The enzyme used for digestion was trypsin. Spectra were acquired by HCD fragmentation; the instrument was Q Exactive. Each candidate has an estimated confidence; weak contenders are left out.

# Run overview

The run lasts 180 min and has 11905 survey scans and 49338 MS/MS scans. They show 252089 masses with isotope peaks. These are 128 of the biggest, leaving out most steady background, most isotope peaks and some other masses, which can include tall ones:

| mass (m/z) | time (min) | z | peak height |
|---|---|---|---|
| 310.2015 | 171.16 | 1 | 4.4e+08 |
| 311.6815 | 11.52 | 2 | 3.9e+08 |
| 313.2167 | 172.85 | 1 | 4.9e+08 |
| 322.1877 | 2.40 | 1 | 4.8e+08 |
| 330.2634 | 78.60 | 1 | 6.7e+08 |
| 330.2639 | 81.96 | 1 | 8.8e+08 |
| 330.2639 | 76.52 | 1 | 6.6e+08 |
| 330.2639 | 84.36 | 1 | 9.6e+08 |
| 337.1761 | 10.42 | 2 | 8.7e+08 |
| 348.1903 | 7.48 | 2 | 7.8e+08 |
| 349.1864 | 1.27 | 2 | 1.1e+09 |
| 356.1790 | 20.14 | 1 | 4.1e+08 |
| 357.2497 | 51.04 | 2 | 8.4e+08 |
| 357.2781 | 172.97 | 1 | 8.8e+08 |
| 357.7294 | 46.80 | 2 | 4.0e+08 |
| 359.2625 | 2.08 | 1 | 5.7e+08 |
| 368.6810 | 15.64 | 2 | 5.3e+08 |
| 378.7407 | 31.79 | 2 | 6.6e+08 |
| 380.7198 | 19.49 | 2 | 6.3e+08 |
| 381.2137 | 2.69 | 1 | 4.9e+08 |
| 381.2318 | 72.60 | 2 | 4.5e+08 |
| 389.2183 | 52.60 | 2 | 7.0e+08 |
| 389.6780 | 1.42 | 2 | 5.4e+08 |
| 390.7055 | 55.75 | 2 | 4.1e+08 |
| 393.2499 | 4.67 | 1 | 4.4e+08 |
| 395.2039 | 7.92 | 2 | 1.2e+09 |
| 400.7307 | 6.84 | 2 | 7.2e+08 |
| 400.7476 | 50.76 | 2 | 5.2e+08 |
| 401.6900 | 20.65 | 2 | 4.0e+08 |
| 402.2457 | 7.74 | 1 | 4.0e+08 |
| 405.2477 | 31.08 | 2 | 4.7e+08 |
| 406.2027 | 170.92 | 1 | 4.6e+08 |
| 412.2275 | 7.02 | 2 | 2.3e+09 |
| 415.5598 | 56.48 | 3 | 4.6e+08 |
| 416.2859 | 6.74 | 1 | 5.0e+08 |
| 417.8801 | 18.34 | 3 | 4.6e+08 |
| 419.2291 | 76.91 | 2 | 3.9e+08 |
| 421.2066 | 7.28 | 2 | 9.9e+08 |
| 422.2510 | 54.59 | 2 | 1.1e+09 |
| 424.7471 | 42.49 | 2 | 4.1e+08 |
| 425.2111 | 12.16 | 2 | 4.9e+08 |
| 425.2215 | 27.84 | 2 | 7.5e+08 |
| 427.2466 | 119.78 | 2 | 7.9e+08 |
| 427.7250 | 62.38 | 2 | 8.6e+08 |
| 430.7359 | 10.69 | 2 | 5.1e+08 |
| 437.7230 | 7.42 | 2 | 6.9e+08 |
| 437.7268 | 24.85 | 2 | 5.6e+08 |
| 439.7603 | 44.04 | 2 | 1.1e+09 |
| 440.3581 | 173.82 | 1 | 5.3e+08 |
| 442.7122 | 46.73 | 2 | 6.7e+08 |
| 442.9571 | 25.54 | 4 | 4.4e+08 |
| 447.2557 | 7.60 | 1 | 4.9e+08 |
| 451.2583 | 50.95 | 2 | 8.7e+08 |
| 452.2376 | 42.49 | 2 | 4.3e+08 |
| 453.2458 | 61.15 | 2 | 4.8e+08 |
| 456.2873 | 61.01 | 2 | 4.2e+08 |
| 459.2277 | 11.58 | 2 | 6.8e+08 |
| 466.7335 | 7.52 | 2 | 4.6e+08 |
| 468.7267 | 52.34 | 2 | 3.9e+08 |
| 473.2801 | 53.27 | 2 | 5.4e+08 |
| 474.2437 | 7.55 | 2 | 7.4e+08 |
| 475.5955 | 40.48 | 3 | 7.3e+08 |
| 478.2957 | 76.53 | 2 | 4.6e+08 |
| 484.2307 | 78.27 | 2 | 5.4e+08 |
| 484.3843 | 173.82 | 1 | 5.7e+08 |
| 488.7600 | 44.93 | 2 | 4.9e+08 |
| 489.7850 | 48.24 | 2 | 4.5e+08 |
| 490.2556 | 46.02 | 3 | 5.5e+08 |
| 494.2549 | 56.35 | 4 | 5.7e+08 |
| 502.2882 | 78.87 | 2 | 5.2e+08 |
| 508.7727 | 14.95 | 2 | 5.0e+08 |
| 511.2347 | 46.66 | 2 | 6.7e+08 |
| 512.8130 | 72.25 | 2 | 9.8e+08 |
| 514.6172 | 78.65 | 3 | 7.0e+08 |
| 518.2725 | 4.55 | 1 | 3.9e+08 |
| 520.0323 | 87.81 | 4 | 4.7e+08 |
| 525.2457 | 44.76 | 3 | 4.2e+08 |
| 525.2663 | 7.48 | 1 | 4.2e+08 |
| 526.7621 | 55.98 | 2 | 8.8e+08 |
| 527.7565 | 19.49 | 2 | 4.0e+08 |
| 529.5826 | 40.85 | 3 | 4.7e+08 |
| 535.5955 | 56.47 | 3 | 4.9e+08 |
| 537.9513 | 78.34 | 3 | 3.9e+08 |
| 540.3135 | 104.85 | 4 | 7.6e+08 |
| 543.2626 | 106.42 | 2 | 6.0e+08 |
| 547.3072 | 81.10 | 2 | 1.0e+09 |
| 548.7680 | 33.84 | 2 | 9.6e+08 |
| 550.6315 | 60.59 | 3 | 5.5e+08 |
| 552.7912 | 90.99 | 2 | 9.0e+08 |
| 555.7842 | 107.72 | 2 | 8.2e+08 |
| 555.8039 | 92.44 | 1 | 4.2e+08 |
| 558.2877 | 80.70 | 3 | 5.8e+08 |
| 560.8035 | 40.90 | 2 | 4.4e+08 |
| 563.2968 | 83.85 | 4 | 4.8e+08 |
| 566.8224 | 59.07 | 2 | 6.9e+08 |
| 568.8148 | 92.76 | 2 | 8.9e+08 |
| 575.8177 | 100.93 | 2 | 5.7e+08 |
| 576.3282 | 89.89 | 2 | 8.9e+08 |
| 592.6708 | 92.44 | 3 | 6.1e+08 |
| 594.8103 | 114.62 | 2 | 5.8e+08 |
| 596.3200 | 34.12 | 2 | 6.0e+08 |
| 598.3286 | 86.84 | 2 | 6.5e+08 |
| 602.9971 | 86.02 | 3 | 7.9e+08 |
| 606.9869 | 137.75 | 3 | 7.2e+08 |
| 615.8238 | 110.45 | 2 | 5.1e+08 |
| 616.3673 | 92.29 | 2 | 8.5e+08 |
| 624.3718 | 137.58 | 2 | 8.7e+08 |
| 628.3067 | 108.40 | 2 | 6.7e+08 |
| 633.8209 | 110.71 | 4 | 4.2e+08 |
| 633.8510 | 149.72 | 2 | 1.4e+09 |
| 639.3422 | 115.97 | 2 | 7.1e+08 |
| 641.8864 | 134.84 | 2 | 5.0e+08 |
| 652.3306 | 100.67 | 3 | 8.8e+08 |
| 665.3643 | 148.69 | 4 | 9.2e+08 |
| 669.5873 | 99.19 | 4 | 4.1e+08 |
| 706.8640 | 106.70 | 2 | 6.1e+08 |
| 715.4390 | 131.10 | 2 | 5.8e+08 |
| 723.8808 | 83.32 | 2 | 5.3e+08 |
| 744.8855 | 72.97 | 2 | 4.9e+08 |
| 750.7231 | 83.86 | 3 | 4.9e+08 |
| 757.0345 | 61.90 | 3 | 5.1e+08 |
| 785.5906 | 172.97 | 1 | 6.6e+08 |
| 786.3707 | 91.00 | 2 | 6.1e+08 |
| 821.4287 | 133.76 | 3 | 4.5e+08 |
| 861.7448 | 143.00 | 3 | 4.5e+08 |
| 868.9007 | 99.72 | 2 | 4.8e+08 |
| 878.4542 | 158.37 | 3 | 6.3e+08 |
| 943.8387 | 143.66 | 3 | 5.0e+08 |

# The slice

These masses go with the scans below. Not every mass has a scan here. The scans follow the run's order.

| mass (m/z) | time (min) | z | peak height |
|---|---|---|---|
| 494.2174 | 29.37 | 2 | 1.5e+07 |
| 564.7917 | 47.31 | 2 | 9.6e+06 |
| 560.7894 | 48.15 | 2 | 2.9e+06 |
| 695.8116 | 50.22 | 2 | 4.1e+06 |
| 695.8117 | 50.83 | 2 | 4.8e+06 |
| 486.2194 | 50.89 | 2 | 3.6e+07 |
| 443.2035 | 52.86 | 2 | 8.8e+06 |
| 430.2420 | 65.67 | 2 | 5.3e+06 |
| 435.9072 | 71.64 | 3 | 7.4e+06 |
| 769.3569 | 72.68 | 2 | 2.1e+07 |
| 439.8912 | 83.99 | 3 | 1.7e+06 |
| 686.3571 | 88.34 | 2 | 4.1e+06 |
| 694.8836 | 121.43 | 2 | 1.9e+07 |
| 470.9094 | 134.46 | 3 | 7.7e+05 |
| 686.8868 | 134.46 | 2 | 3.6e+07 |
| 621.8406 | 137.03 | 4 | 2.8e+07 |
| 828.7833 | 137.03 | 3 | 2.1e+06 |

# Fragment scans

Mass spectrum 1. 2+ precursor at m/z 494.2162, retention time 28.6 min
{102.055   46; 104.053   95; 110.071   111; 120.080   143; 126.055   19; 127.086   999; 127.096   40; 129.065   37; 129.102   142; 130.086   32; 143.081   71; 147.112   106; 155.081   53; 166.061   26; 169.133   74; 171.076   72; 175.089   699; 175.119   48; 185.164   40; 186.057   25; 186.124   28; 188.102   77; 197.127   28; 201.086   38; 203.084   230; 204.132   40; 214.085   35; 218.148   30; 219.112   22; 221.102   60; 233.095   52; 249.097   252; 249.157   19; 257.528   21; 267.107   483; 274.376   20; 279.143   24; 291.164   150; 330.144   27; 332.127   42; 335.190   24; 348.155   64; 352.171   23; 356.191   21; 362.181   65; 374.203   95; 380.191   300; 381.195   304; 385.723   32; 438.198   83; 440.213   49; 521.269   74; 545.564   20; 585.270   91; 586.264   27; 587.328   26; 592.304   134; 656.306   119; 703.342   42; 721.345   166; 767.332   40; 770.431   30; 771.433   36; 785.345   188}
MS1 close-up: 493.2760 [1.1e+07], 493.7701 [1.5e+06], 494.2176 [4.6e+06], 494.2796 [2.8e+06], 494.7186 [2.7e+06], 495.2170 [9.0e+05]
Possible peptides:
1) AMEAFM[+15.9949]SGK - 99%
Peak labels:
{102.055   46 <E immonium>; 104.053   95 <M immonium>; 110.071   111 <unassigned>; 120.080   143 <F immonium>; 126.055   19 <unassigned>; 127.086   999 <unassigned>; 127.096   40 <unassigned>; 129.065   37 <unassigned>; 129.102   142 <y1-H2O>; 130.086   32 <y1-NH3>; 143.081   71 <unassigned>; 147.112   106 <y1>; 155.081   53 <unassigned>; 166.061   26 <unassigned>; 169.133   74 <unassigned>; 171.076   72 <unassigned>; 175.089   699 <a2>; 175.119   48 <unassigned>; 185.164   40 <unassigned>; 186.057   25 <unassigned>; 186.124   28 <y2-H2O>; 188.102   77 <unassigned>; 197.127   28 <unassigned>; 201.086   38 <unassigned>; 203.084   230 <b2>; 204.132   40 <y2>; 214.085   35 <unassigned>; 218.148   30 <unassigned>; 219.112   22 <unassigned>; 221.102   60 <unassigned>; 233.095   52 <unassigned>; 249.097   252 <unassigned>; 249.157   19 <unassigned>; 257.528   21 <unassigned>; 267.107   483 <unassigned>; 274.376   20 <unassigned>; 279.143   24 <unassigned>; 291.164   150 <y3>; 330.144   27 <int(EAF-H2O)>; 332.127   42 <b3>; 335.190   24 <unassigned>; 348.155   64 <int(EAF)>; 352.171   23 <unassigned>; 356.191   21 <unassigned>; 362.181   65 <unassigned>; 374.203   95 <y4-CH4SO>; 380.191   300 <unassigned>; 381.195   304 <unassigned>; 385.723   32 <unassigned>; 438.198   83 <y4>; 440.213   49 <unassigned>; 521.269   74 <y5-CH4SO>; 545.564   20 <unassigned>; 585.270   91 <y5>; 586.264   27 <unassigned>; 587.328   26 <unassigned>; 592.304   134 <y6-CH4SO>; 656.306   119 <y6>; 703.342   42 <unassigned>; 721.345   166 <y7-CH4SO>; 767.332   40 <y7-H2O>; 770.431   30 <unassigned>; 771.433   36 <unassigned>; 785.345   188 <y7>}

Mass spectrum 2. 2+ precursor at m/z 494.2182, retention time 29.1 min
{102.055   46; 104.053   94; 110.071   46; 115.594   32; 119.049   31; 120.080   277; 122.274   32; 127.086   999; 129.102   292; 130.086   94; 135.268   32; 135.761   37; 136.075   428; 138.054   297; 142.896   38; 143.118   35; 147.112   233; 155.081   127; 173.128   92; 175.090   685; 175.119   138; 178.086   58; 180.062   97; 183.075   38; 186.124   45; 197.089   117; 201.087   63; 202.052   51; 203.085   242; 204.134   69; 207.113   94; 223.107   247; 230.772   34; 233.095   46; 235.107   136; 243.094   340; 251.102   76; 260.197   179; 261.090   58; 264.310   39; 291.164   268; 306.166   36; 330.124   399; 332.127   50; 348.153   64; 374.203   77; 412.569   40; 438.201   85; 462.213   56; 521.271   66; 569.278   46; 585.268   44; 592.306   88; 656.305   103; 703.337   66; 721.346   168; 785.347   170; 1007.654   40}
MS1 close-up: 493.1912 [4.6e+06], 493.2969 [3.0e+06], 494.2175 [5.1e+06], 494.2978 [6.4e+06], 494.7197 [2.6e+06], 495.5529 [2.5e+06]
Same precursor as scan 1. Recurring here: scan 1's b3, y1, y2, y3, y4, y5, y6 and y7.
Possible peptides:
1) AMEAFM[+15.9949]SGK - 99%
Peak labels:
{102.055   46 <E immonium>; 104.053   94 <M immonium>; 110.071   46 <unassigned>; 115.594   32 <unassigned>; 119.049   31 <unassigned>; 120.080   277 <F immonium>; 122.274   32 <unassigned>; 127.086   999 <unassigned>; 129.102   292 <y1-H2O>; 130.086   94 <y1-NH3>; 135.268   32 <unassigned>; 135.761   37 <unassigned>; 136.075   428 <unassigned>; 138.054   297 <unassigned>; 142.896   38 <unassigned>; 143.118   35 <unassigned>; 147.112   233 <y1>; 155.081   127 <unassigned>; 173.128   92 <unassigned>; 175.090   685 <a2>; 175.119   138 <unassigned>; 178.086   58 <unassigned>; 180.062   97 <unassigned>; 183.075   38 <unassigned>; 186.124   45 <y2-H2O>; 197.089   117 <unassigned>; 201.087   63 <unassigned>; 202.052   51 <unassigned>; 203.085   242 <b2>; 204.134   69 <y2>; 207.113   94 <unassigned>; 223.107   247 <unassigned>; 230.772   34 <unassigned>; 233.095   46 <unassigned>; 235.107   136 <unassigned>; 243.094   340 <unassigned>; 251.102   76 <unassigned>; 260.197   179 <unassigned>; 261.090   58 <unassigned>; 264.310   39 <unassigned>; 291.164   268 <y3>; 306.166   36 <unassigned>; 330.124   399 <unassigned>; 332.127   50 <b3>; 348.153   64 <int(EAF)>; 374.203   77 <y4-CH4SO>; 412.569   40 <unassigned>; 438.201   85 <y4>; 462.213   56 <unassigned>; 521.271   66 <y5-CH4SO>; 569.278   46 <unassigned>; 585.268   44 <y5>; 592.306   88 <y6-CH4SO>; 656.305   103 <y6>; 703.337   66 <unassigned>; 721.346   168 <y7-CH4SO>; 785.347   170 <y7>; 1007.654   40 <unassigned>}

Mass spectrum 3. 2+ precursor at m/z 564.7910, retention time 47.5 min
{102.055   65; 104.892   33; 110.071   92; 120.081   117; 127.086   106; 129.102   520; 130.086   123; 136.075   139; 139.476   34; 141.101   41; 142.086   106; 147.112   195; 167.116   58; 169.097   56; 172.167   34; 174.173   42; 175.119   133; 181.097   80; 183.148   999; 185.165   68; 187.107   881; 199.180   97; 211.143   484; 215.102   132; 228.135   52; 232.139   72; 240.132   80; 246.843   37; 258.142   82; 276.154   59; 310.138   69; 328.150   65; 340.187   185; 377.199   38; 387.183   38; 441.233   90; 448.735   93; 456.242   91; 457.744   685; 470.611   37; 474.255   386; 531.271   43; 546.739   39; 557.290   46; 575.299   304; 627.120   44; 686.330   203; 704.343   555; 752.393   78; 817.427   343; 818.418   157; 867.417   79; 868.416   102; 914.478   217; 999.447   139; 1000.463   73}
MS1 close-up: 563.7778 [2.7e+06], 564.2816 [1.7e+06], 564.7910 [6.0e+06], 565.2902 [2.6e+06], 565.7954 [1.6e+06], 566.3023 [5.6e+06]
Possible peptides:
1) DVPLETPTEK - 99%
Peak labels:
{102.055   65 <E immonium>; 104.892   33 <unassigned>; 110.071   92 <unassigned>; 120.081   117 <unassigned>; 127.086   106 <unassigned>; 129.102   520 <y1-H2O>; 130.086   123 <y1-NH3>; 136.075   139 <unassigned>; 139.476   34 <unassigned>; 141.101   41 <unassigned>; 142.086   106 <unassigned>; 147.112   195 <y1>; 167.116   58 <unassigned>; 169.097   56 <unassigned>; 172.167   34 <unassigned>; 174.173   42 <unassigned>; 175.119   133 <unassigned>; 181.097   80 <unassigned>; 183.148   999 <int(PL-CO)>; 185.165   68 <unassigned>; 187.107   881 <a2>; 199.180   97 <unassigned>; 211.143   484 <int(PL)>; 215.102   132 <b2>; 228.135   52 <unassigned>; 232.139   72 <unassigned>; 240.132   80 <unassigned>; 246.843   37 <unassigned>; 258.142   82 <y2-H2O>; 276.154   59 <y2>; 310.138   69 <int(ETP-H2O)>; 328.150   65 <int(ETP)>; 340.187   185 <int(PLE)>; 377.199   38 <y3>; 387.183   38 <unassigned>; 441.233   90 <int(PLET)>; 448.735   93 <y8-H2O++>; 456.242   91 <y4-H2O>; 457.744   685 <y8++>; 470.611   37 <unassigned>; 474.255   386 <y4>; 531.271   43 <unassigned>; 546.739   39 <unassigned>; 557.290   46 <y5-H2O>; 575.299   304 <y5>; 627.120   44 <unassigned>; 686.330   203 <y6-H2O>; 704.343   555 <y6>; 752.393   78 <unassigned>; 817.427   343 <y7>; 818.418   157 <unassigned>; 867.417   79 <unassigned>; 868.416   102 <unassigned>; 914.478   217 <y8>; 999.447   139 <unassigned>; 1000.463   73 <unassigned>}

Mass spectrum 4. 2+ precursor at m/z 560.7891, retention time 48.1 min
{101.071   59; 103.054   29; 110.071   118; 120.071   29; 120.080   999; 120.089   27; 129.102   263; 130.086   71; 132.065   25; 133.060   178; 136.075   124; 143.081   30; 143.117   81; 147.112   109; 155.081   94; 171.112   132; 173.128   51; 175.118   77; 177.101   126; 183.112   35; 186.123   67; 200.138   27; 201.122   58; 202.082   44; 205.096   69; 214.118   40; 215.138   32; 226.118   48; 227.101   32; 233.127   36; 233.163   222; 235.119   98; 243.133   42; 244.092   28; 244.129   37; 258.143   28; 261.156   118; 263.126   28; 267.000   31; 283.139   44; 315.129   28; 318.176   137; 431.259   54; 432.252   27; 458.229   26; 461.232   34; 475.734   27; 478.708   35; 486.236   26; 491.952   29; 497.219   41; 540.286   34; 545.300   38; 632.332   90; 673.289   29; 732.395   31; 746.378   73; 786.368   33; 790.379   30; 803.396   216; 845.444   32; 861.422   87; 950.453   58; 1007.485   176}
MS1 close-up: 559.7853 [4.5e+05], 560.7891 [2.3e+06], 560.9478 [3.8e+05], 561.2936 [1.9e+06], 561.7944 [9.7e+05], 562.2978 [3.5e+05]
Possible peptides:
1) IGFGNSNIGNK - 99%
Peak labels:
{101.071   59 <unassigned>; 103.054   29 <unassigned>; 110.071   118 <unassigned>; 120.071   29 <unassigned>; 120.080   999 <F immonium>; 120.089   27 <unassigned>; 129.102   263 <y1-H2O>; 130.086   71 <y1-NH3>; 132.065   25 <unassigned>; 133.060   178 <unassigned>; 136.075   124 <unassigned>; 143.081   30 <unassigned>; 143.117   81 <a2>; 147.112   109 <y1>; 155.081   94 <unassigned>; 171.112   132 <b2>; 173.128   51 <unassigned>; 175.118   77 <unassigned>; 177.101   126 <int(GF-CO)>; 183.112   35 <unassigned>; 186.123   67 <unassigned>; 200.138   27 <unassigned>; 201.122   58 <unassigned>; 202.082   44 <int(NS)>; 205.096   69 <int(GF)>; 214.118   40 <unassigned>; 215.138   32 <unassigned>; 226.118   48 <unassigned>; 227.101   32 <unassigned>; 233.127   36 <unassigned>; 233.163   222 <unassigned>; 235.119   98 <unassigned>; 243.133   42 <unassigned>; 244.092   28 <unassigned>; 244.129   37 <y2-NH3>; 258.143   28 <unassigned>; 261.156   118 <y2>; 263.126   28 <unassigned>; 267.000   31 <unassigned>; 283.139   44 <unassigned>; 315.129   28 <unassigned>; 318.176   137 <b3>; 431.259   54 <y4>; 432.252   27 <unassigned>; 458.229   26 <unassigned>; 461.232   34 <unassigned>; 475.734   27 <y9++>; 478.708   35 <unassigned>; 486.236   26 <unassigned>; 491.952   29 <unassigned>; 497.219   41 <unassigned>; 540.286   34 <unassigned>; 545.300   38 <y5>; 632.332   90 <y6>; 673.289   29 <b7-NH3>; 732.395   31 <unassigned>; 746.378   73 <y7>; 786.368   33 <b8-NH3>; 790.379   30 <unassigned>; 803.396   216 <b8>; 845.444   32 <unassigned>; 861.422   87 <unassigned>; 950.453   58 <y9>; 1007.485   176 <y10>}

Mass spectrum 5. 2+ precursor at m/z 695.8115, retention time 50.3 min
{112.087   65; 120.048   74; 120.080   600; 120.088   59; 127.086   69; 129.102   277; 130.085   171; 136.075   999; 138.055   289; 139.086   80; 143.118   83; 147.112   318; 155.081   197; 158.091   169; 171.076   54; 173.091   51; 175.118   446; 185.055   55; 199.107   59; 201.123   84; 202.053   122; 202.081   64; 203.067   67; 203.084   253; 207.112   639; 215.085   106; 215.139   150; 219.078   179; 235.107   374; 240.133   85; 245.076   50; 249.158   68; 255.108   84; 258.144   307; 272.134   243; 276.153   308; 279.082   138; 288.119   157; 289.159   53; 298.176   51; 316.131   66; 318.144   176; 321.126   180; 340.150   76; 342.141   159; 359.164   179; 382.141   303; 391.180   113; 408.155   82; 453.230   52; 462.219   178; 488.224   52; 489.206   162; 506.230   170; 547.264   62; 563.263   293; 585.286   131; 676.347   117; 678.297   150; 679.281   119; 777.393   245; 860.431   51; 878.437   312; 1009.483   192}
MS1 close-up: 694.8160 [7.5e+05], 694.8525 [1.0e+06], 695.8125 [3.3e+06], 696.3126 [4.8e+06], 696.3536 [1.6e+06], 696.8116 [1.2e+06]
Possible peptides:
1) YAM[+15.9949]MTTITADEK - 99%
Peak labels:
{112.087   65 <unassigned>; 120.048   74 <unassigned>; 120.080   600 <unassigned>; 120.088   59 <unassigned>; 127.086   69 <unassigned>; 129.102   277 <y1-H2O>; 130.085   171 <y1-NH3>; 136.075   999 <Y immonium>; 138.055   289 <unassigned>; 139.086   80 <unassigned>; 143.118   83 <unassigned>; 147.112   318 <y1>; 155.081   197 <int(TA-H2O)>; 158.091   169 <unassigned>; 171.076   54 <unassigned>; 173.091   51 <int(TA)>; 175.118   446 <unassigned>; 185.055   55 <unassigned>; 199.107   59 <unassigned>; 201.123   84 <unassigned>; 202.053   122 <unassigned>; 202.081   64 <unassigned>; 203.067   67 <unassigned>; 203.084   253 <unassigned>; 207.112   639 <a2>; 215.085   106 <unassigned>; 215.139   150 <int(TI)>; 219.078   179 <int(AM[+15.9949])>; 235.107   374 <b2>; 240.133   85 <unassigned>; 245.076   50 <int(DE)>; 249.158   68 <unassigned>; 255.108   84 <unassigned>; 258.144   307 <y2-H2O>; 272.134   243 <unassigned>; 276.153   308 <y2>; 279.082   138 <int(M[+15.9949]M)>; 288.119   157 <int(TAD)>; 289.159   53 <unassigned>; 298.176   51 <unassigned>; 316.131   66 <unassigned>; 318.144   176 <b3-CH4SO>; 321.126   180 <unassigned>; 340.150   76 <unassigned>; 342.141   159 <unassigned>; 359.164   179 <unassigned>; 382.141   303 <b3>; 391.180   113 <y3>; 408.155   82 <unassigned>; 453.230   52 <unassigned>; 462.219   178 <y4>; 488.224   52 <unassigned>; 489.206   162 <unassigned>; 506.230   170 <unassigned>; 547.264   62 <unassigned>; 563.263   293 <y5>; 585.286   131 <unassigned>; 676.347   117 <y6>; 678.297   150 <unassigned>; 679.281   119 <unassigned>; 777.393   245 <y7>; 860.431   51 <y8-H2O>; 878.437   312 <y8>; 1009.483   192 <y9>}

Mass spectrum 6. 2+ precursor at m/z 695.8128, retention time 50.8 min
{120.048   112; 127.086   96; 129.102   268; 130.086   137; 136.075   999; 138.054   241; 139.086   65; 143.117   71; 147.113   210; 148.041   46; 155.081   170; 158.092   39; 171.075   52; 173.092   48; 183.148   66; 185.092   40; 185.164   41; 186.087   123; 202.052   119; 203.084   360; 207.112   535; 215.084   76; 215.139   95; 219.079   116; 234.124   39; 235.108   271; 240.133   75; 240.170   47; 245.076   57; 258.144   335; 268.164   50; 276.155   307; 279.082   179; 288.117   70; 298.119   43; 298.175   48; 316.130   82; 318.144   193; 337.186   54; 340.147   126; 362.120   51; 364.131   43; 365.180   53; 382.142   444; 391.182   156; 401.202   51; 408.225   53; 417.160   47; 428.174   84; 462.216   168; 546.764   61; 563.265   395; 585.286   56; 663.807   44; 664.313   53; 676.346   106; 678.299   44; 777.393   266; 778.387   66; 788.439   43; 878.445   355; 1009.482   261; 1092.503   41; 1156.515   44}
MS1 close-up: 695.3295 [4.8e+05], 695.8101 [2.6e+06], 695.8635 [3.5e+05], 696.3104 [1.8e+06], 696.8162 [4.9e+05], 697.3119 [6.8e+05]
The same precursor as scan 5. Recurring here: scan 5's y2, y3, y4, y5, y6, y7, y8 and y9.
Possible peptides:
1) YAM[+15.9949]MTTITADEK - 99%
Peak labels:
{120.048   112 <unassigned>; 127.086   96 <unassigned>; 129.102   268 <y1-H2O>; 130.086   137 <y1-NH3>; 136.075   999 <Y immonium>; 138.054   241 <unassigned>; 139.086   65 <unassigned>; 143.117   71 <unassigned>; 147.113   210 <y1>; 148.041   46 <unassigned>; 155.081   170 <int(TA-H2O)>; 158.092   39 <unassigned>; 171.075   52 <unassigned>; 173.092   48 <int(TA)>; 183.148   66 <unassigned>; 185.092   40 <unassigned>; 185.164   41 <unassigned>; 186.087   123 <unassigned>; 202.052   119 <unassigned>; 203.084   360 <unassigned>; 207.112   535 <a2>; 215.084   76 <unassigned>; 215.139   95 <int(TI)>; 219.079   116 <int(AM[+15.9949])>; 234.124   39 <unassigned>; 235.108   271 <b2>; 240.133   75 <unassigned>; 240.170   47 <unassigned>; 245.076   57 <int(DE)>; 258.144   335 <y2-H2O>; 268.164   50 <unassigned>; 276.155   307 <y2>; 279.082   179 <int(M[+15.9949]M)>; 288.117   70 <int(TAD)>; 298.119   43 <unassigned>; 298.175   48 <unassigned>; 316.130   82 <unassigned>; 318.144   193 <b3-CH4SO>; 337.186   54 <unassigned>; 340.147   126 <unassigned>; 362.120   51 <unassigned>; 364.131   43 <b3-H2O>; 365.180   53 <unassigned>; 382.142   444 <b3>; 391.182   156 <y3>; 401.202   51 <int(ITAD)>; 408.225   53 <unassigned>; 417.160   47 <int(TADE)>; 428.174   84 <unassigned>; 462.216   168 <y4>; 546.764   61 <unassigned>; 563.265   395 <y5>; 585.286   56 <unassigned>; 663.807   44 <unassigned>; 664.313   53 <unassigned>; 676.346   106 <y6>; 678.299   44 <unassigned>; 777.393   266 <y7>; 778.387   66 <unassigned>; 788.439   43 <unassigned>; 878.445   355 <y8>; 1009.482   261 <y9>; 1092.503   41 <unassigned>; 1156.515   44 <y10>}

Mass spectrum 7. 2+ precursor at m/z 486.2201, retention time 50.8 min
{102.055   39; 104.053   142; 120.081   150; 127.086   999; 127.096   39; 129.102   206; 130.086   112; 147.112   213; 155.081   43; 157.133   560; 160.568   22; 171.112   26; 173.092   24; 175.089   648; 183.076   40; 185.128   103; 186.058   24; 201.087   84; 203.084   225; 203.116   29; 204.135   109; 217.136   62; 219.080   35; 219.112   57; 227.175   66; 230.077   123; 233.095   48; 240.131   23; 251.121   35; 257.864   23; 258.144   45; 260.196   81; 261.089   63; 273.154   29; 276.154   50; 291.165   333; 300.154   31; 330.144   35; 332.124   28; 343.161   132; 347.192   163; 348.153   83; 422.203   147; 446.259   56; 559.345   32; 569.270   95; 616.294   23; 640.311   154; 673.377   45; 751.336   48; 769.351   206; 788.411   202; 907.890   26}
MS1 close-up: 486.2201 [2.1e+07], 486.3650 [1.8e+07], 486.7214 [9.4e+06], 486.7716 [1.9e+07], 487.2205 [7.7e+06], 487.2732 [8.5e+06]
Compared with scan 1, the neutral mass is about 15.99 Da lighter. Shared peaks include scan 1's b2, b3, y1, y2 and y3. Shifted by that mass: scan 1's y4 to 422.20, y5 to 569.27, y6 to 640.31, y7 to 769.35.
Possible peptides:
1) AMEAFMSGK - 99%
Peak labels:
{102.055   39 <E immonium>; 104.053   142 <M immonium>; 120.081   150 <F immonium>; 127.086   999 <unassigned>; 127.096   39 <unassigned>; 129.102   206 <y1-H2O>; 130.086   112 <y1-NH3>; 147.112   213 <y1>; 155.081   43 <unassigned>; 157.133   560 <unassigned>; 160.568   22 <unassigned>; 171.112   26 <unassigned>; 173.092   24 <int(EA-CO)>; 175.089   648 <a2>; 183.076   40 <int(EA-H2O)>; 185.128   103 <unassigned>; 186.058   24 <unassigned>; 201.087   84 <int(EA)>; 203.084   225 <b2>; 203.116   29 <unassigned>; 204.135   109 <y2>; 217.136   62 <unassigned>; 219.080   35 <int(MS)>; 219.112   57 <int(AF)>; 227.175   66 <unassigned>; 230.077   123 <unassigned>; 233.095   48 <int(ME-CO)>; 240.131   23 <unassigned>; 251.121   35 <unassigned>; 257.864   23 <unassigned>; 258.144   45 <unassigned>; 260.196   81 <unassigned>; 261.089   63 <int(ME)>; 273.154   29 <y3-H2O>; 276.154   50 <unassigned>; 291.165   333 <y3>; 300.154   31 <unassigned>; 330.144   35 <int(EAF-H2O)>; 332.124   28 <b3>; 343.161   132 <unassigned>; 347.192   163 <unassigned>; 348.153   83 <int(EAF)>; 422.203   147 <y4>; 446.259   56 <unassigned>; 559.345   32 <unassigned>; 569.270   95 <y5>; 616.294   23 <unassigned>; 640.311   154 <y6>; 673.377   45 <unassigned>; 751.336   48 <y7-H2O>; 769.351   206 <y7>; 788.411   202 <unassigned>; 907.890   26 <unassigned>}

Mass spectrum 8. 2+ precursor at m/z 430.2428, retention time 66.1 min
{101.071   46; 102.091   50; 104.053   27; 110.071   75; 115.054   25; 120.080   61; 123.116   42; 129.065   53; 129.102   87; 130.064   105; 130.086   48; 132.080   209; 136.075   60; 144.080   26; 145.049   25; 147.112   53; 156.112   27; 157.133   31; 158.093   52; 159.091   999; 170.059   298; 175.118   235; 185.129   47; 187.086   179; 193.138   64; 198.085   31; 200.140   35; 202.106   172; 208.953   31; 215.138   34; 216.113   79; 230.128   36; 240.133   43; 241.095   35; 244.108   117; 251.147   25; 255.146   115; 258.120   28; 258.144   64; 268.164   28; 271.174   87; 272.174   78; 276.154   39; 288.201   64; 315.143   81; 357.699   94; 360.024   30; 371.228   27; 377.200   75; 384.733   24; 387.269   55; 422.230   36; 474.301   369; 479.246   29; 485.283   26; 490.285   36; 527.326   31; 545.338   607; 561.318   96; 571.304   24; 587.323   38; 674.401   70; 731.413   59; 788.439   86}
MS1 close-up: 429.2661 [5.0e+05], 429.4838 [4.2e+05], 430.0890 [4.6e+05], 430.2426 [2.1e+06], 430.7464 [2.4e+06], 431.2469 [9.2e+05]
Possible peptides:
1) AGWASVIR - 99%
Peak labels:
{101.071   46 <a2>; 102.091   50 <unassigned>; 104.053   27 <unassigned>; 110.071   75 <unassigned>; 115.054   25 <unassigned>; 120.080   61 <unassigned>; 123.116   42 <unassigned>; 129.065   53 <b2>; 129.102   87 <unassigned>; 130.064   105 <unassigned>; 130.086   48 <unassigned>; 132.080   209 <unassigned>; 136.075   60 <unassigned>; 144.080   26 <unassigned>; 145.049   25 <unassigned>; 147.112   53 <unassigned>; 156.112   27 <unassigned>; 157.133   31 <unassigned>; 158.093   52 <y1-NH3>; 159.091   999 <W immonium>; 170.059   298 <unassigned>; 175.118   235 <y1>; 185.129   47 <unassigned>; 187.086   179 <unassigned>; 193.138   64 <unassigned>; 198.085   31 <unassigned>; 200.140   35 <unassigned>; 202.106   172 <unassigned>; 208.953   31 <unassigned>; 215.138   34 <unassigned>; 216.113   79 <int(GW-CO)>; 230.128   36 <int(WA-CO)>; 240.133   43 <int(ASV-H2O)>; 241.095   35 <unassigned>; 244.108   117 <int(GW)>; 251.147   25 <unassigned>; 255.146   115 <unassigned>; 258.120   28 <int(WA)>; 258.144   64 <int(ASV)>; 268.164   28 <unassigned>; 271.174   87 <y2-NH3>; 272.174   78 <unassigned>; 276.154   39 <unassigned>; 288.201   64 <y2>; 315.143   81 <b3>; 357.699   94 <y6-NH3++>; 360.024   30 <unassigned>; 371.228   27 <int(ASVI)>; 377.200   75 <unassigned>; 384.733   24 <unassigned>; 387.269   55 <y3>; 422.230   36 <unassigned>; 474.301   369 <y4>; 479.246   29 <unassigned>; 485.283   26 <unassigned>; 490.285   36 <unassigned>; 527.326   31 <y5-H2O>; 545.338   607 <y5>; 561.318   96 <unassigned>; 571.304   24 <unassigned>; 587.323   38 <unassigned>; 674.401   70 <unassigned>; 731.413   59 <y6>; 788.439   86 <y7>}

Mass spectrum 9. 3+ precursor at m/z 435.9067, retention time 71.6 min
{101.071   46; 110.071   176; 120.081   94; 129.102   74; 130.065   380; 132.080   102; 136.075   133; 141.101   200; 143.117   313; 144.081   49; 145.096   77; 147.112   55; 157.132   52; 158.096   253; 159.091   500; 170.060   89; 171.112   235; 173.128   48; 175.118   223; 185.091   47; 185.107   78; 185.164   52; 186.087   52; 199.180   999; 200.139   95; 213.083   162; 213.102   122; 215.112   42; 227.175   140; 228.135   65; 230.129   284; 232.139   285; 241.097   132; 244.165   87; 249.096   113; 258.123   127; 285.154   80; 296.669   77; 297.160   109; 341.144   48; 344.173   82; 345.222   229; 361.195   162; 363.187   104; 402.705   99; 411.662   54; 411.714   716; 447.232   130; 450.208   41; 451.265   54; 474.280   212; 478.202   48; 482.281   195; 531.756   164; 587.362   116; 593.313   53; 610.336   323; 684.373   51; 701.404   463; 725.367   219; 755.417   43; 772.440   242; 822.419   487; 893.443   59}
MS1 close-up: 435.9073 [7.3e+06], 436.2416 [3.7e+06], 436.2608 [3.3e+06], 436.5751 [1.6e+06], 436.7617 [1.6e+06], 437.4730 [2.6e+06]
Possible peptides:
1) IIWAPDQHLGR - 99%
Peak labels:
{101.071   46 <Q immonium>; 110.071   176 <H immonium>; 120.081   94 <unassigned>; 129.102   74 <unassigned>; 130.065   380 <unassigned>; 132.080   102 <unassigned>; 136.075   133 <unassigned>; 141.101   200 <unassigned>; 143.117   313 <int(LG-CO)>; 144.081   49 <unassigned>; 145.096   77 <unassigned>; 147.112   55 <unassigned>; 157.132   52 <unassigned>; 158.096   253 <unassigned>; 159.091   500 <W immonium>; 170.060   89 <unassigned>; 171.112   235 <int(LG)>; 173.128   48 <unassigned>; 175.118   223 <y1>; 185.091   47 <unassigned>; 185.107   78 <unassigned>; 185.164   52 <unassigned>; 186.087   52 <unassigned>; 199.180   999 <a2>; 200.139   95 <unassigned>; 213.083   162 <unassigned>; 213.102   122 <unassigned>; 215.112   42 <y2-NH3>; 227.175   140 <b2>; 228.135   65 <unassigned>; 230.129   284 <int(WA-CO)>; 232.139   285 <y2>; 241.097   132 <unassigned>; 244.165   87 <unassigned>; 249.096   113 <unassigned>; 258.123   127 <int(WA)>; 285.154   80 <unassigned>; 296.669   77 <unassigned>; 297.160   109 <y5-NH3++>; 341.144   48 <int(PDQ)>; 344.173   82 <unassigned>; 345.222   229 <y3>; 361.195   162 <unassigned>; 363.187   104 <y6++>; 402.705   99 <y7-H2O++>; 411.662   54 <unassigned>; 411.714   716 <y7++>; 447.232   130 <y8++>; 450.208   41 <unassigned>; 451.265   54 <unassigned>; 474.280   212 <unassigned>; 478.202   48 <int(PDQH)>; 482.281   195 <y4>; 531.756   164 <y9-NH3++>; 587.362   116 <unassigned>; 593.313   53 <y5-NH3>; 610.336   323 <y5>; 684.373   51 <unassigned>; 701.404   463 <unassigned>; 725.367   219 <y6>; 755.417   43 <unassigned>; 772.440   242 <unassigned>; 822.419   487 <y7>; 893.443   59 <unassigned>}

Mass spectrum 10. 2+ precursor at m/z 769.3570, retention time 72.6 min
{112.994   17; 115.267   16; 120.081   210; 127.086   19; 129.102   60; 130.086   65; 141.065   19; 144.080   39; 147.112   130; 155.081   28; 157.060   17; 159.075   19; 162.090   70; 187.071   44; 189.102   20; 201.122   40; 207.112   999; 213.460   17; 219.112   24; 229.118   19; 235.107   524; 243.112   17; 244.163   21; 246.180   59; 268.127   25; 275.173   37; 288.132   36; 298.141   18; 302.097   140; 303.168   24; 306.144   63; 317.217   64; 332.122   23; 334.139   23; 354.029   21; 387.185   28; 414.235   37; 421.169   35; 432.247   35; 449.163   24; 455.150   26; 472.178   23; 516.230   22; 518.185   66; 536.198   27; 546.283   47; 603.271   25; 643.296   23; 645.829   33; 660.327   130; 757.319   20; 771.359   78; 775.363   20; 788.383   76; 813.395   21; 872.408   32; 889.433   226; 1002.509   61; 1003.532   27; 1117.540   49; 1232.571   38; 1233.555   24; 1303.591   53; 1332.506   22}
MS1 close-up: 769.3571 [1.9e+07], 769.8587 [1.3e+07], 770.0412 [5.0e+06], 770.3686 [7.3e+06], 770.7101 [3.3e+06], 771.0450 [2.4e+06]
Possible peptides:
1) SFADDLTQNNDAVK - 99%
Peak labels:
{112.994   17 <unassigned>; 115.267   16 <unassigned>; 120.081   210 <F immonium>; 127.086   19 <unassigned>; 129.102   60 <y1-H2O>; 130.086   65 <y1-NH3>; 141.065   19 <unassigned>; 144.080   39 <unassigned>; 147.112   130 <y1>; 155.081   28 <unassigned>; 157.060   17 <unassigned>; 159.075   19 <int(AD-CO)>; 162.090   70 <unassigned>; 187.071   44 <int(AD)>; 189.102   20 <unassigned>; 201.122   40 <int(DL-CO)>; 207.112   999 <a2>; 213.460   17 <unassigned>; 219.112   24 <int(FA)>; 229.118   19 <int(DL)>; 235.107   524 <b2>; 243.112   17 <unassigned>; 244.163   21 <unassigned>; 246.180   59 <y2>; 268.127   25 <unassigned>; 275.173   37 <unassigned>; 288.132   36 <b3-H2O>; 298.141   18 <unassigned>; 302.097   140 <int(ADD)>; 303.168   24 <unassigned>; 306.144   63 <b3>; 317.217   64 <y3>; 332.122   23 <unassigned>; 334.139   23 <int(FAD)>; 354.029   21 <unassigned>; 387.185   28 <unassigned>; 414.235   37 <y4-H2O>; 421.169   35 <b4>; 432.247   35 <y4>; 449.163   24 <int(FADD)>; 455.150   26 <unassigned>; 472.178   23 <int(QNND)>; 516.230   22 <unassigned>; 518.185   66 <b5-H2O>; 536.198   27 <b5>; 546.283   47 <y5>; 603.271   25 <unassigned>; 643.296   23 <y6-NH3>; 645.829   33 <unassigned>; 660.327   130 <y6>; 757.319   20 <unassigned>; 771.359   78 <y7-NH3>; 775.363   20 <unassigned>; 788.383   76 <y7>; 813.395   21 <unassigned>; 872.408   32 <y8-NH3>; 889.433   226 <y8>; 1002.509   61 <y9>; 1003.532   27 <unassigned>; 1117.540   49 <y10>; 1232.571   38 <y11>; 1233.555   24 <unassigned>; 1303.591   53 <y12>; 1332.506   22 <unassigned>}

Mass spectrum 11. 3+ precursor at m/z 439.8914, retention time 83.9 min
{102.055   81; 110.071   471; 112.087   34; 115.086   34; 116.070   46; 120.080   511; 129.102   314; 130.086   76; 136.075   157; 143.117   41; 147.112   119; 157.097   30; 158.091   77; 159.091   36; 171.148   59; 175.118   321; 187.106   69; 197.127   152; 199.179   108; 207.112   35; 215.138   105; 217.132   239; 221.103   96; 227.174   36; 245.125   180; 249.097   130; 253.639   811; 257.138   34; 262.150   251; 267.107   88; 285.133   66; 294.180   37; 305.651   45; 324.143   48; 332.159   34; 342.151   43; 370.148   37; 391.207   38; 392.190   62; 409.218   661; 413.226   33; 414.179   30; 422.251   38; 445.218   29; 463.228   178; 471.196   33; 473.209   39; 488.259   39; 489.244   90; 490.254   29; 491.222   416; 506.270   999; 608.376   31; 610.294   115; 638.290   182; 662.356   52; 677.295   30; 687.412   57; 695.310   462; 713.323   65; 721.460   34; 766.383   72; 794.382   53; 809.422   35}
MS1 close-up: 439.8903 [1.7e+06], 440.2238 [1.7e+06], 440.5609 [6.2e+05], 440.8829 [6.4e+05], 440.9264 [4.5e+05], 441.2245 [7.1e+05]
Possible peptides:
1) ELEHFGVPFSR - 99%
Peak labels:
{102.055   81 <a1>; 110.071   471 <H immonium>; 112.087   34 <R-NH3 immonium>; 115.086   34 <unassigned>; 116.070   46 <unassigned>; 120.080   511 <F immonium>; 129.102   314 <int(GV-CO)>; 130.086   76 <unassigned>; 136.075   157 <unassigned>; 143.117   41 <unassigned>; 147.112   119 <unassigned>; 157.097   30 <int(GV)>; 158.091   77 <y1-NH3>; 159.091   36 <unassigned>; 171.148   59 <unassigned>; 175.118   321 <y1>; 187.106   69 <unassigned>; 197.127   152 <int(VP)>; 199.179   108 <unassigned>; 207.112   35 <unassigned>; 215.138   105 <a2>; 217.132   239 <unassigned>; 221.103   96 <unassigned>; 227.174   36 <unassigned>; 245.125   180 <y2-NH3>; 249.097   130 <int(EH-H2O)>; 253.639   811 <y4++>; 257.138   34 <int(HF-CO)>; 262.150   251 <y2>; 267.107   88 <int(EH)>; 285.133   66 <int(HF)>; 294.180   37 <unassigned>; 305.651   45 <unassigned>; 324.143   48 <unassigned>; 332.159   34 <int(PFS)>; 342.151   43 <unassigned>; 370.148   37 <unassigned>; 391.207   38 <y3-H2O>; 392.190   62 <y3-NH3>; 409.218   661 <y3>; 413.226   33 <unassigned>; 414.179   30 <int(EHF)>; 422.251   38 <unassigned>; 445.218   29 <unassigned>; 463.228   178 <unassigned>; 471.196   33 <int(EHFG)>; 473.209   39 <unassigned>; 488.259   39 <y4-H2O>; 489.244   90 <y4-NH3>; 490.254   29 <unassigned>; 491.222   416 <b4-H2O>; 506.270   999 <y4>; 608.376   31 <unassigned>; 610.294   115 <unassigned>; 638.290   182 <b5-H2O>; 662.356   52 <y6>; 677.295   30 <unassigned>; 687.412   57 <unassigned>; 695.310   462 <b6-H2O>; 713.323   65 <b6>; 721.460   34 <unassigned>; 766.383   72 <unassigned>; 794.382   53 <b7-H2O>; 809.422   35 <y7>}

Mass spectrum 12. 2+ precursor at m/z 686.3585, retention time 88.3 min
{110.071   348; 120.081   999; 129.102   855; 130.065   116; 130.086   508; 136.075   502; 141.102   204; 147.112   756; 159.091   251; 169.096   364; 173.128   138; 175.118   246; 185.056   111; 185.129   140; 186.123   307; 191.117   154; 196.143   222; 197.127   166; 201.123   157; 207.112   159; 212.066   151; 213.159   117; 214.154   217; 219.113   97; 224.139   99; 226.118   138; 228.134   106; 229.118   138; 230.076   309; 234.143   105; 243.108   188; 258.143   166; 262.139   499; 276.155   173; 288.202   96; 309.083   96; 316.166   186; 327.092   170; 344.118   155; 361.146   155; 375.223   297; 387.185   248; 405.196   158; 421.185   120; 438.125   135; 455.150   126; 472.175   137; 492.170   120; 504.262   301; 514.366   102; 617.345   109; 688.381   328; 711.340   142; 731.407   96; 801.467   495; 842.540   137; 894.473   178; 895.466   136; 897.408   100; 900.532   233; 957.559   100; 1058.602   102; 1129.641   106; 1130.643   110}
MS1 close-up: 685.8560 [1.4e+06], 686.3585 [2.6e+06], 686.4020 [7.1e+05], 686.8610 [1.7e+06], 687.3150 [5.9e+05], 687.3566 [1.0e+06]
Possible peptides:
1) DNNQVIAIVEEK - 99%
Peak labels:
{110.071   348 <unassigned>; 120.081   999 <unassigned>; 129.102   855 <y1-H2O>; 130.065   116 <unassigned>; 130.086   508 <y1-NH3>; 136.075   502 <unassigned>; 141.102   204 <unassigned>; 147.112   756 <y1>; 159.091   251 <unassigned>; 169.096   364 <unassigned>; 173.128   138 <unassigned>; 175.118   246 <unassigned>; 185.056   111 <unassigned>; 185.129   140 <unassigned>; 186.123   307 <unassigned>; 191.117   154 <unassigned>; 196.143   222 <unassigned>; 197.127   166 <unassigned>; 201.123   157 <unassigned>; 207.112   159 <unassigned>; 212.066   151 <b2-H2O>; 213.159   117 <unassigned>; 214.154   217 <unassigned>; 219.113   97 <unassigned>; 224.139   99 <unassigned>; 226.118   138 <unassigned>; 228.134   106 <unassigned>; 229.118   138 <unassigned>; 230.076   309 <b2>; 234.143   105 <unassigned>; 243.108   188 <unassigned>; 258.143   166 <y2-H2O>; 262.139   499 <unassigned>; 276.155   173 <y2>; 288.202   96 <unassigned>; 309.083   96 <unassigned>; 316.166   186 <unassigned>; 327.092   170 <b3-NH3>; 344.118   155 <b3>; 361.146   155 <unassigned>; 375.223   297 <unassigned>; 387.185   248 <y3-H2O>; 405.196   158 <y3>; 421.185   120 <unassigned>; 438.125   135 <unassigned>; 455.150   126 <b4-NH3>; 472.175   137 <b4>; 492.170   120 <unassigned>; 504.262   301 <y4>; 514.366   102 <unassigned>; 617.345   109 <y5>; 688.381   328 <y6>; 711.340   142 <unassigned>; 731.407   96 <unassigned>; 801.467   495 <y7>; 842.540   137 <unassigned>; 894.473   178 <unassigned>; 895.466   136 <unassigned>; 897.408   100 <unassigned>; 900.532   233 <y8>; 957.559   100 <unassigned>; 1058.602   102 <unassigned>; 1129.641   106 <unassigned>; 1130.643   110 <unassigned>}

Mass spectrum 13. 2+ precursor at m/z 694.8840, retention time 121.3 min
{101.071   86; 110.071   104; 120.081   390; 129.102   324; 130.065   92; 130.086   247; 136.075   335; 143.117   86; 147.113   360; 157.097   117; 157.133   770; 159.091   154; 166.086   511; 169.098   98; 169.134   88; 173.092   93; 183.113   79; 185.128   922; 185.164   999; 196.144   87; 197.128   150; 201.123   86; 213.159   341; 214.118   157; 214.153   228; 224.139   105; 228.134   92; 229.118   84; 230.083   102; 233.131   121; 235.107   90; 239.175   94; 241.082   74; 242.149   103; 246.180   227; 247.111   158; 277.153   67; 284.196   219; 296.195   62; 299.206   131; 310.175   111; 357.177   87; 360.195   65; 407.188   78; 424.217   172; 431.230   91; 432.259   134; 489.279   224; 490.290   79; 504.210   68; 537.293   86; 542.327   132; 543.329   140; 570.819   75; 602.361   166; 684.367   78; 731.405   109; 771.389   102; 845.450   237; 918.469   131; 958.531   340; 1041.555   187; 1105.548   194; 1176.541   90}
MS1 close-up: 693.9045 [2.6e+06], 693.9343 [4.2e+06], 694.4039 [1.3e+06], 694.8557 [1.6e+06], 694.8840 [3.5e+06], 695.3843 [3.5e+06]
Possible peptides:
1) ALVM[+15.9949]LNELGWVK - 99%
Peak labels:
{101.071   86 <unassigned>; 110.071   104 <unassigned>; 120.081   390 <unassigned>; 129.102   324 <y1-H2O>; 130.065   92 <unassigned>; 130.086   247 <y1-NH3>; 136.075   335 <unassigned>; 143.117   86 <unassigned>; 147.113   360 <y1>; 157.097   117 <unassigned>; 157.133   770 <a2>; 159.091   154 <W immonium>; 166.086   511 <unassigned>; 169.098   98 <unassigned>; 169.134   88 <unassigned>; 173.092   93 <unassigned>; 183.113   79 <unassigned>; 185.128   922 <b2>; 185.164   999 <unassigned>; 196.144   87 <unassigned>; 197.128   150 <unassigned>; 201.123   86 <unassigned>; 213.159   341 <unassigned>; 214.118   157 <unassigned>; 214.153   228 <unassigned>; 224.139   105 <unassigned>; 228.134   92 <unassigned>; 229.118   84 <unassigned>; 230.083   102 <unassigned>; 233.131   121 <unassigned>; 235.107   90 <unassigned>; 239.175   94 <unassigned>; 241.082   74 <unassigned>; 242.149   103 <unassigned>; 246.180   227 <y2>; 247.111   158 <unassigned>; 277.153   67 <unassigned>; 284.196   219 <b3>; 296.195   62 <unassigned>; 299.206   131 <unassigned>; 310.175   111 <unassigned>; 357.177   87 <int(LNE)>; 360.195   65 <int(LVM[+15.9949])>; 407.188   78 <unassigned>; 424.217   172 <unassigned>; 431.230   91 <b4>; 432.259   134 <y3>; 489.279   224 <y4>; 490.290   79 <unassigned>; 504.210   68 <int(M[+15.9949]LNE)>; 537.293   86 <unassigned>; 542.327   132 <unassigned>; 543.329   140 <unassigned>; 570.819   75 <unassigned>; 602.361   166 <y5>; 684.367   78 <unassigned>; 731.405   109 <y6>; 771.389   102 <unassigned>; 845.450   237 <y7>; 918.469   131 <unassigned>; 958.531   340 <y8>; 1041.555   187 <unassigned>; 1105.548   194 <unassigned>; 1176.541   90 <unassigned>}

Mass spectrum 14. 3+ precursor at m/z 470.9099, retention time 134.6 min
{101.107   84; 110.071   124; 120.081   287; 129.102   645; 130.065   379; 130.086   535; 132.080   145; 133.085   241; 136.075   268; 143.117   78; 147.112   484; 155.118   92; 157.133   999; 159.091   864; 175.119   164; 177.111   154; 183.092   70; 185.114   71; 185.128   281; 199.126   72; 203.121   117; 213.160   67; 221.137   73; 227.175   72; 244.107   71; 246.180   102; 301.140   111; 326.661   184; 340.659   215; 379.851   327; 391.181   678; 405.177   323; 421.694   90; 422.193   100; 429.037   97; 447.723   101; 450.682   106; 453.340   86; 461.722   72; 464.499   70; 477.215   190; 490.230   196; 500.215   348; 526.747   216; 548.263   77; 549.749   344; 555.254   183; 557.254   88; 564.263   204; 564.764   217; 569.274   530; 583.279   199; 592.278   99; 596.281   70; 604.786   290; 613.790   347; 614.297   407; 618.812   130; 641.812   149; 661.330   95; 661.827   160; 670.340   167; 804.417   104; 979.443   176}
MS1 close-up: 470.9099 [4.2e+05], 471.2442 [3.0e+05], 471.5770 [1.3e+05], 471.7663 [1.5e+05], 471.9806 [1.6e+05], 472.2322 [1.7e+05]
Against scan 13, the neutral mass is about 21.95 Da heavier. The peaks in common include scan 13's b2, y1 and y2.
Possible peptides:
1) ALVMLNELGWVK and a calcium ion in place of two protons (+37.947 Da), position not fixed by the fragments - 90%
Peak labels:
{101.107   84 <K immonium>; 110.071   124 <unassigned>; 120.081   287 <unassigned>; 129.102   645 <y1-H2O>; 130.065   379 <unassigned>; 130.086   535 <y1-NH3>; 132.080   145 <unassigned>; 133.085   241 <unassigned>; 136.075   268 <unassigned>; 143.117   78 <unassigned>; 147.112   484 <y1>; 155.118   92 <unassigned>; 157.133   999 <a2>; 159.091   864 <W immonium>; 175.119   164 <unassigned>; 177.111   154 <unassigned>; 183.092   70 <unassigned>; 185.114   71 <unassigned>; 185.128   281 <b2>; 199.126   72 <unassigned>; 203.121   117 <unassigned>; 213.160   67 <unassigned>; 221.137   73 <unassigned>; 227.175   72 <unassigned>; 244.107   71 <unassigned>; 246.180   102 <y2>; 301.140   111 <unassigned>; 326.661   184 <unassigned>; 340.659   215 <unassigned>; 379.851   327 <unassigned>; 391.181   678 <unassigned>; 405.177   323 <unassigned>; 421.694   90 <unassigned>; 422.193   100 <unassigned>; 429.037   97 <unassigned>; 447.723   101 <unassigned>; 450.682   106 <unassigned>; 453.340   86 <unassigned>; 461.722   72 <unassigned>; 464.499   70 <unassigned>; 477.215   190 <unassigned>; 490.230   196 <y8-NH3++>; 500.215   348 <unassigned>; 526.747   216 <unassigned>; 548.263   77 <unassigned>; 549.749   344 <unassigned>; 555.254   183 <y9-H2O++>; 557.254   88 <unassigned>; 564.263   204 <y9++>; 564.764   217 <y9++ M+1>; 569.274   530 <unassigned>; 583.279   199 <unassigned>; 592.278   99 <unassigned>; 596.281   70 <unassigned>; 604.786   290 <y10-H2O++>; 613.790   347 <y10++>; 614.297   407 <y10++ M+1>; 618.812   130 <unassigned>; 641.812   149 <unassigned>; 661.330   95 <y11-H2O++>; 661.827   160 <y11-NH3++>; 670.340   167 <y11++>; 804.417   104 <unassigned>; 979.443   176 <unassigned>}

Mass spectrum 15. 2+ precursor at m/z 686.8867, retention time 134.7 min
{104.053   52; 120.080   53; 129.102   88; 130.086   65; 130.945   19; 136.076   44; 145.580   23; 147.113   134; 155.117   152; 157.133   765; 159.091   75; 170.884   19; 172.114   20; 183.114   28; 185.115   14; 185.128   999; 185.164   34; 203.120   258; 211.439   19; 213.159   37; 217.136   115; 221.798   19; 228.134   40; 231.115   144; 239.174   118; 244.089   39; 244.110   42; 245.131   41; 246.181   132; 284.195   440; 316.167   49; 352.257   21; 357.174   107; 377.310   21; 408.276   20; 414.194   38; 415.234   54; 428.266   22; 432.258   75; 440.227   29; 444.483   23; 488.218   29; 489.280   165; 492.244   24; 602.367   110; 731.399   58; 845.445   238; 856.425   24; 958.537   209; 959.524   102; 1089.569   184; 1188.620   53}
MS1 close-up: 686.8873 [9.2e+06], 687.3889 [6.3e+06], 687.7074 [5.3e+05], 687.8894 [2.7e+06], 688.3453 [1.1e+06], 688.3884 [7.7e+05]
Relative to scan 13, this peptide measures about 15.99 Da lighter. Recurring here: that scan's y1, y2, y3, y4, y5, y6, y7 and y8. Moved by the same mass: scan 13's b4 to 415.23.
Possible peptides:
1) ALVMLNELGWVK - 99%
Peak labels:
{104.053   52 <M immonium>; 120.080   53 <unassigned>; 129.102   88 <y1-H2O>; 130.086   65 <y1-NH3>; 130.945   19 <unassigned>; 136.076   44 <unassigned>; 145.580   23 <unassigned>; 147.113   134 <y1>; 155.117   152 <unassigned>; 157.133   765 <a2>; 159.091   75 <W immonium>; 170.884   19 <unassigned>; 172.114   20 <unassigned>; 183.114   28 <unassigned>; 185.115   14 <unassigned>; 185.128   999 <b2>; 185.164   34 <int(LV-CO)>; 203.120   258 <int(VM-CO)>; 211.439   19 <unassigned>; 213.159   37 <int(LV)>; 217.136   115 <int(ML-CO)>; 221.798   19 <unassigned>; 228.134   40 <int(LN)>; 231.115   144 <int(VM)>; 239.174   118 <unassigned>; 244.089   39 <unassigned>; 244.110   42 <unassigned>; 245.131   41 <int(ML)>; 246.181   132 <y2>; 284.195   440 <b3>; 316.167   49 <unassigned>; 352.257   21 <unassigned>; 357.174   107 <int(LNE)>; 377.310   21 <unassigned>; 408.276   20 <unassigned>; 414.194   38 <int(NELG)>; 415.234   54 <b4>; 428.266   22 <unassigned>; 432.258   75 <y3>; 440.227   29 <unassigned>; 444.483   23 <unassigned>; 488.218   29 <int(MLNE)>; 489.280   165 <y4>; 492.244   24 <unassigned>; 602.367   110 <y5>; 731.399   58 <y6>; 845.445   238 <y7>; 856.425   24 <unassigned>; 958.537   209 <y8>; 959.524   102 <unassigned>; 1089.569   184 <y9>; 1188.620   53 <y10>}

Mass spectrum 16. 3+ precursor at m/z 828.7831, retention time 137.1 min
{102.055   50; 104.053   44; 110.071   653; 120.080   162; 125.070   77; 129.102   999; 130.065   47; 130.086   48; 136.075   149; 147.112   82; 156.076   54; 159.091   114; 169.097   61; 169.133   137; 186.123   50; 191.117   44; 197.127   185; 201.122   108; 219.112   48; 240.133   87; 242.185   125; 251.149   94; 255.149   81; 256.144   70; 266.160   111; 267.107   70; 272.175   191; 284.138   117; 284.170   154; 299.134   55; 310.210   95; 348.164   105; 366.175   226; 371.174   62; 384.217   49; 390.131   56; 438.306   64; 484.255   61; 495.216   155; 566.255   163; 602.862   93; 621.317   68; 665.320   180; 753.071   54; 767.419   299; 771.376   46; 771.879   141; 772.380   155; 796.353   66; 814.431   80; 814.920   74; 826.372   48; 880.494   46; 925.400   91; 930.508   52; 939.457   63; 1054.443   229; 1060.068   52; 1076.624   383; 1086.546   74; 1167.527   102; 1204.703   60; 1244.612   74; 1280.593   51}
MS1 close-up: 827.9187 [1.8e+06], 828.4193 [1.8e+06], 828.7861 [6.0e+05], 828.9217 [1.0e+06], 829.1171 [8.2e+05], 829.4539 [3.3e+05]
Possible peptides:
1) DLHEAVMEEIIKPVIPAAMLHK - 99%
Peak labels:
{102.055   50 <E immonium>; 104.053   44 <M immonium>; 110.071   653 <H immonium>; 120.080   162 <unassigned>; 125.070   77 <unassigned>; 129.102   999 <y1-H2O>; 130.065   47 <unassigned>; 130.086   48 <y1-NH3>; 136.075   149 <unassigned>; 147.112   82 <y1>; 156.076   54 <unassigned>; 159.091   114 <unassigned>; 169.097   61 <int(PA)>; 169.133   137 <int(PV-CO)>; 186.123   50 <unassigned>; 191.117   44 <unassigned>; 197.127   185 <int(PV)>; 201.122   108 <a2>; 219.112   48 <unassigned>; 240.133   87 <int(PAA)>; 242.185   125 <int(IK)>; 251.149   94 <int(LH)>; 255.149   81 <unassigned>; 256.144   70 <unassigned>; 266.160   111 <y2-H2O>; 267.107   70 <int(HE)>; 272.175   191 <unassigned>; 284.138   117 <unassigned>; 284.170   154 <y2>; 299.134   55 <unassigned>; 310.210   95 <int(PVI)>; 348.164   105 <b3-H2O>; 366.175   226 <b3>; 371.174   62 <int(PAAM)>; 384.217   49 <y7++>; 390.131   56 <int(MEE)>; 438.306   64 <int(IKPV)>; 484.255   61 <int(PAAML)>; 495.216   155 <b4>; 566.255   163 <b5>; 602.862   93 <y11++>; 621.317   68 <int(PAAMLH)>; 665.320   180 <b6>; 753.071   54 <unassigned>; 767.419   299 <y7>; 771.376   46 <unassigned>; 771.879   141 <unassigned>; 772.380   155 <unassigned>; 796.353   66 <b7>; 814.431   80 <unassigned>; 814.920   74 <unassigned>; 826.372   48 <unassigned>; 880.494   46 <y8>; 925.400   91 <b8>; 930.508   52 <unassigned>; 939.457   63 <unassigned>; 1054.443   229 <b9>; 1060.068   52 <y19++>; 1076.624   383 <y10>; 1086.546   74 <unassigned>; 1167.527   102 <b10>; 1204.703   60 <y11>; 1244.612   74 <unassigned>; 1280.593   51 <unassigned>}

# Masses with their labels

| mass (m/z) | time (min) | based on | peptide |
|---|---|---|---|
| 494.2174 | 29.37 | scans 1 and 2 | AMEAFM[+15.9949]SGK |
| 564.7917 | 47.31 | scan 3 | DVPLETPTEK |
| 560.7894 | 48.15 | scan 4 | IGFGNSNIGNK |
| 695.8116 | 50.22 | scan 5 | YAM[+15.9949]MTTITADEK |
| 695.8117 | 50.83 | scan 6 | YAM[+15.9949]MTTITADEK |
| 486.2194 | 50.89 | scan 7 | AMEAFMSGK |
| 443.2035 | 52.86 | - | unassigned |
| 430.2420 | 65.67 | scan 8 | AGWASVIR |
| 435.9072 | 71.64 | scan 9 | IIWAPDQHLGR |
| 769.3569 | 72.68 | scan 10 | SFADDLTQNNDAVK |
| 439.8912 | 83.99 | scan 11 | ELEHFGVPFSR |
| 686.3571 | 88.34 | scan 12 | DNNQVIAIVEEK |
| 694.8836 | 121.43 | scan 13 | ALVM[+15.9949]LNELGWVK |
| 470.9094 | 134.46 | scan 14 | ALVMLNELGWVK, carrying a calcium ion in place of two protons (+37.947 Da) at an undetermined site |
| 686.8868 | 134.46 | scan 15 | ALVMLNELGWVK |
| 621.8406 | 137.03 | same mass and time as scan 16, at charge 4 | DLHEAVMEEIIKPVIPAAMLHK |
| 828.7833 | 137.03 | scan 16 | DLHEAVMEEIIKPVIPAAMLHK |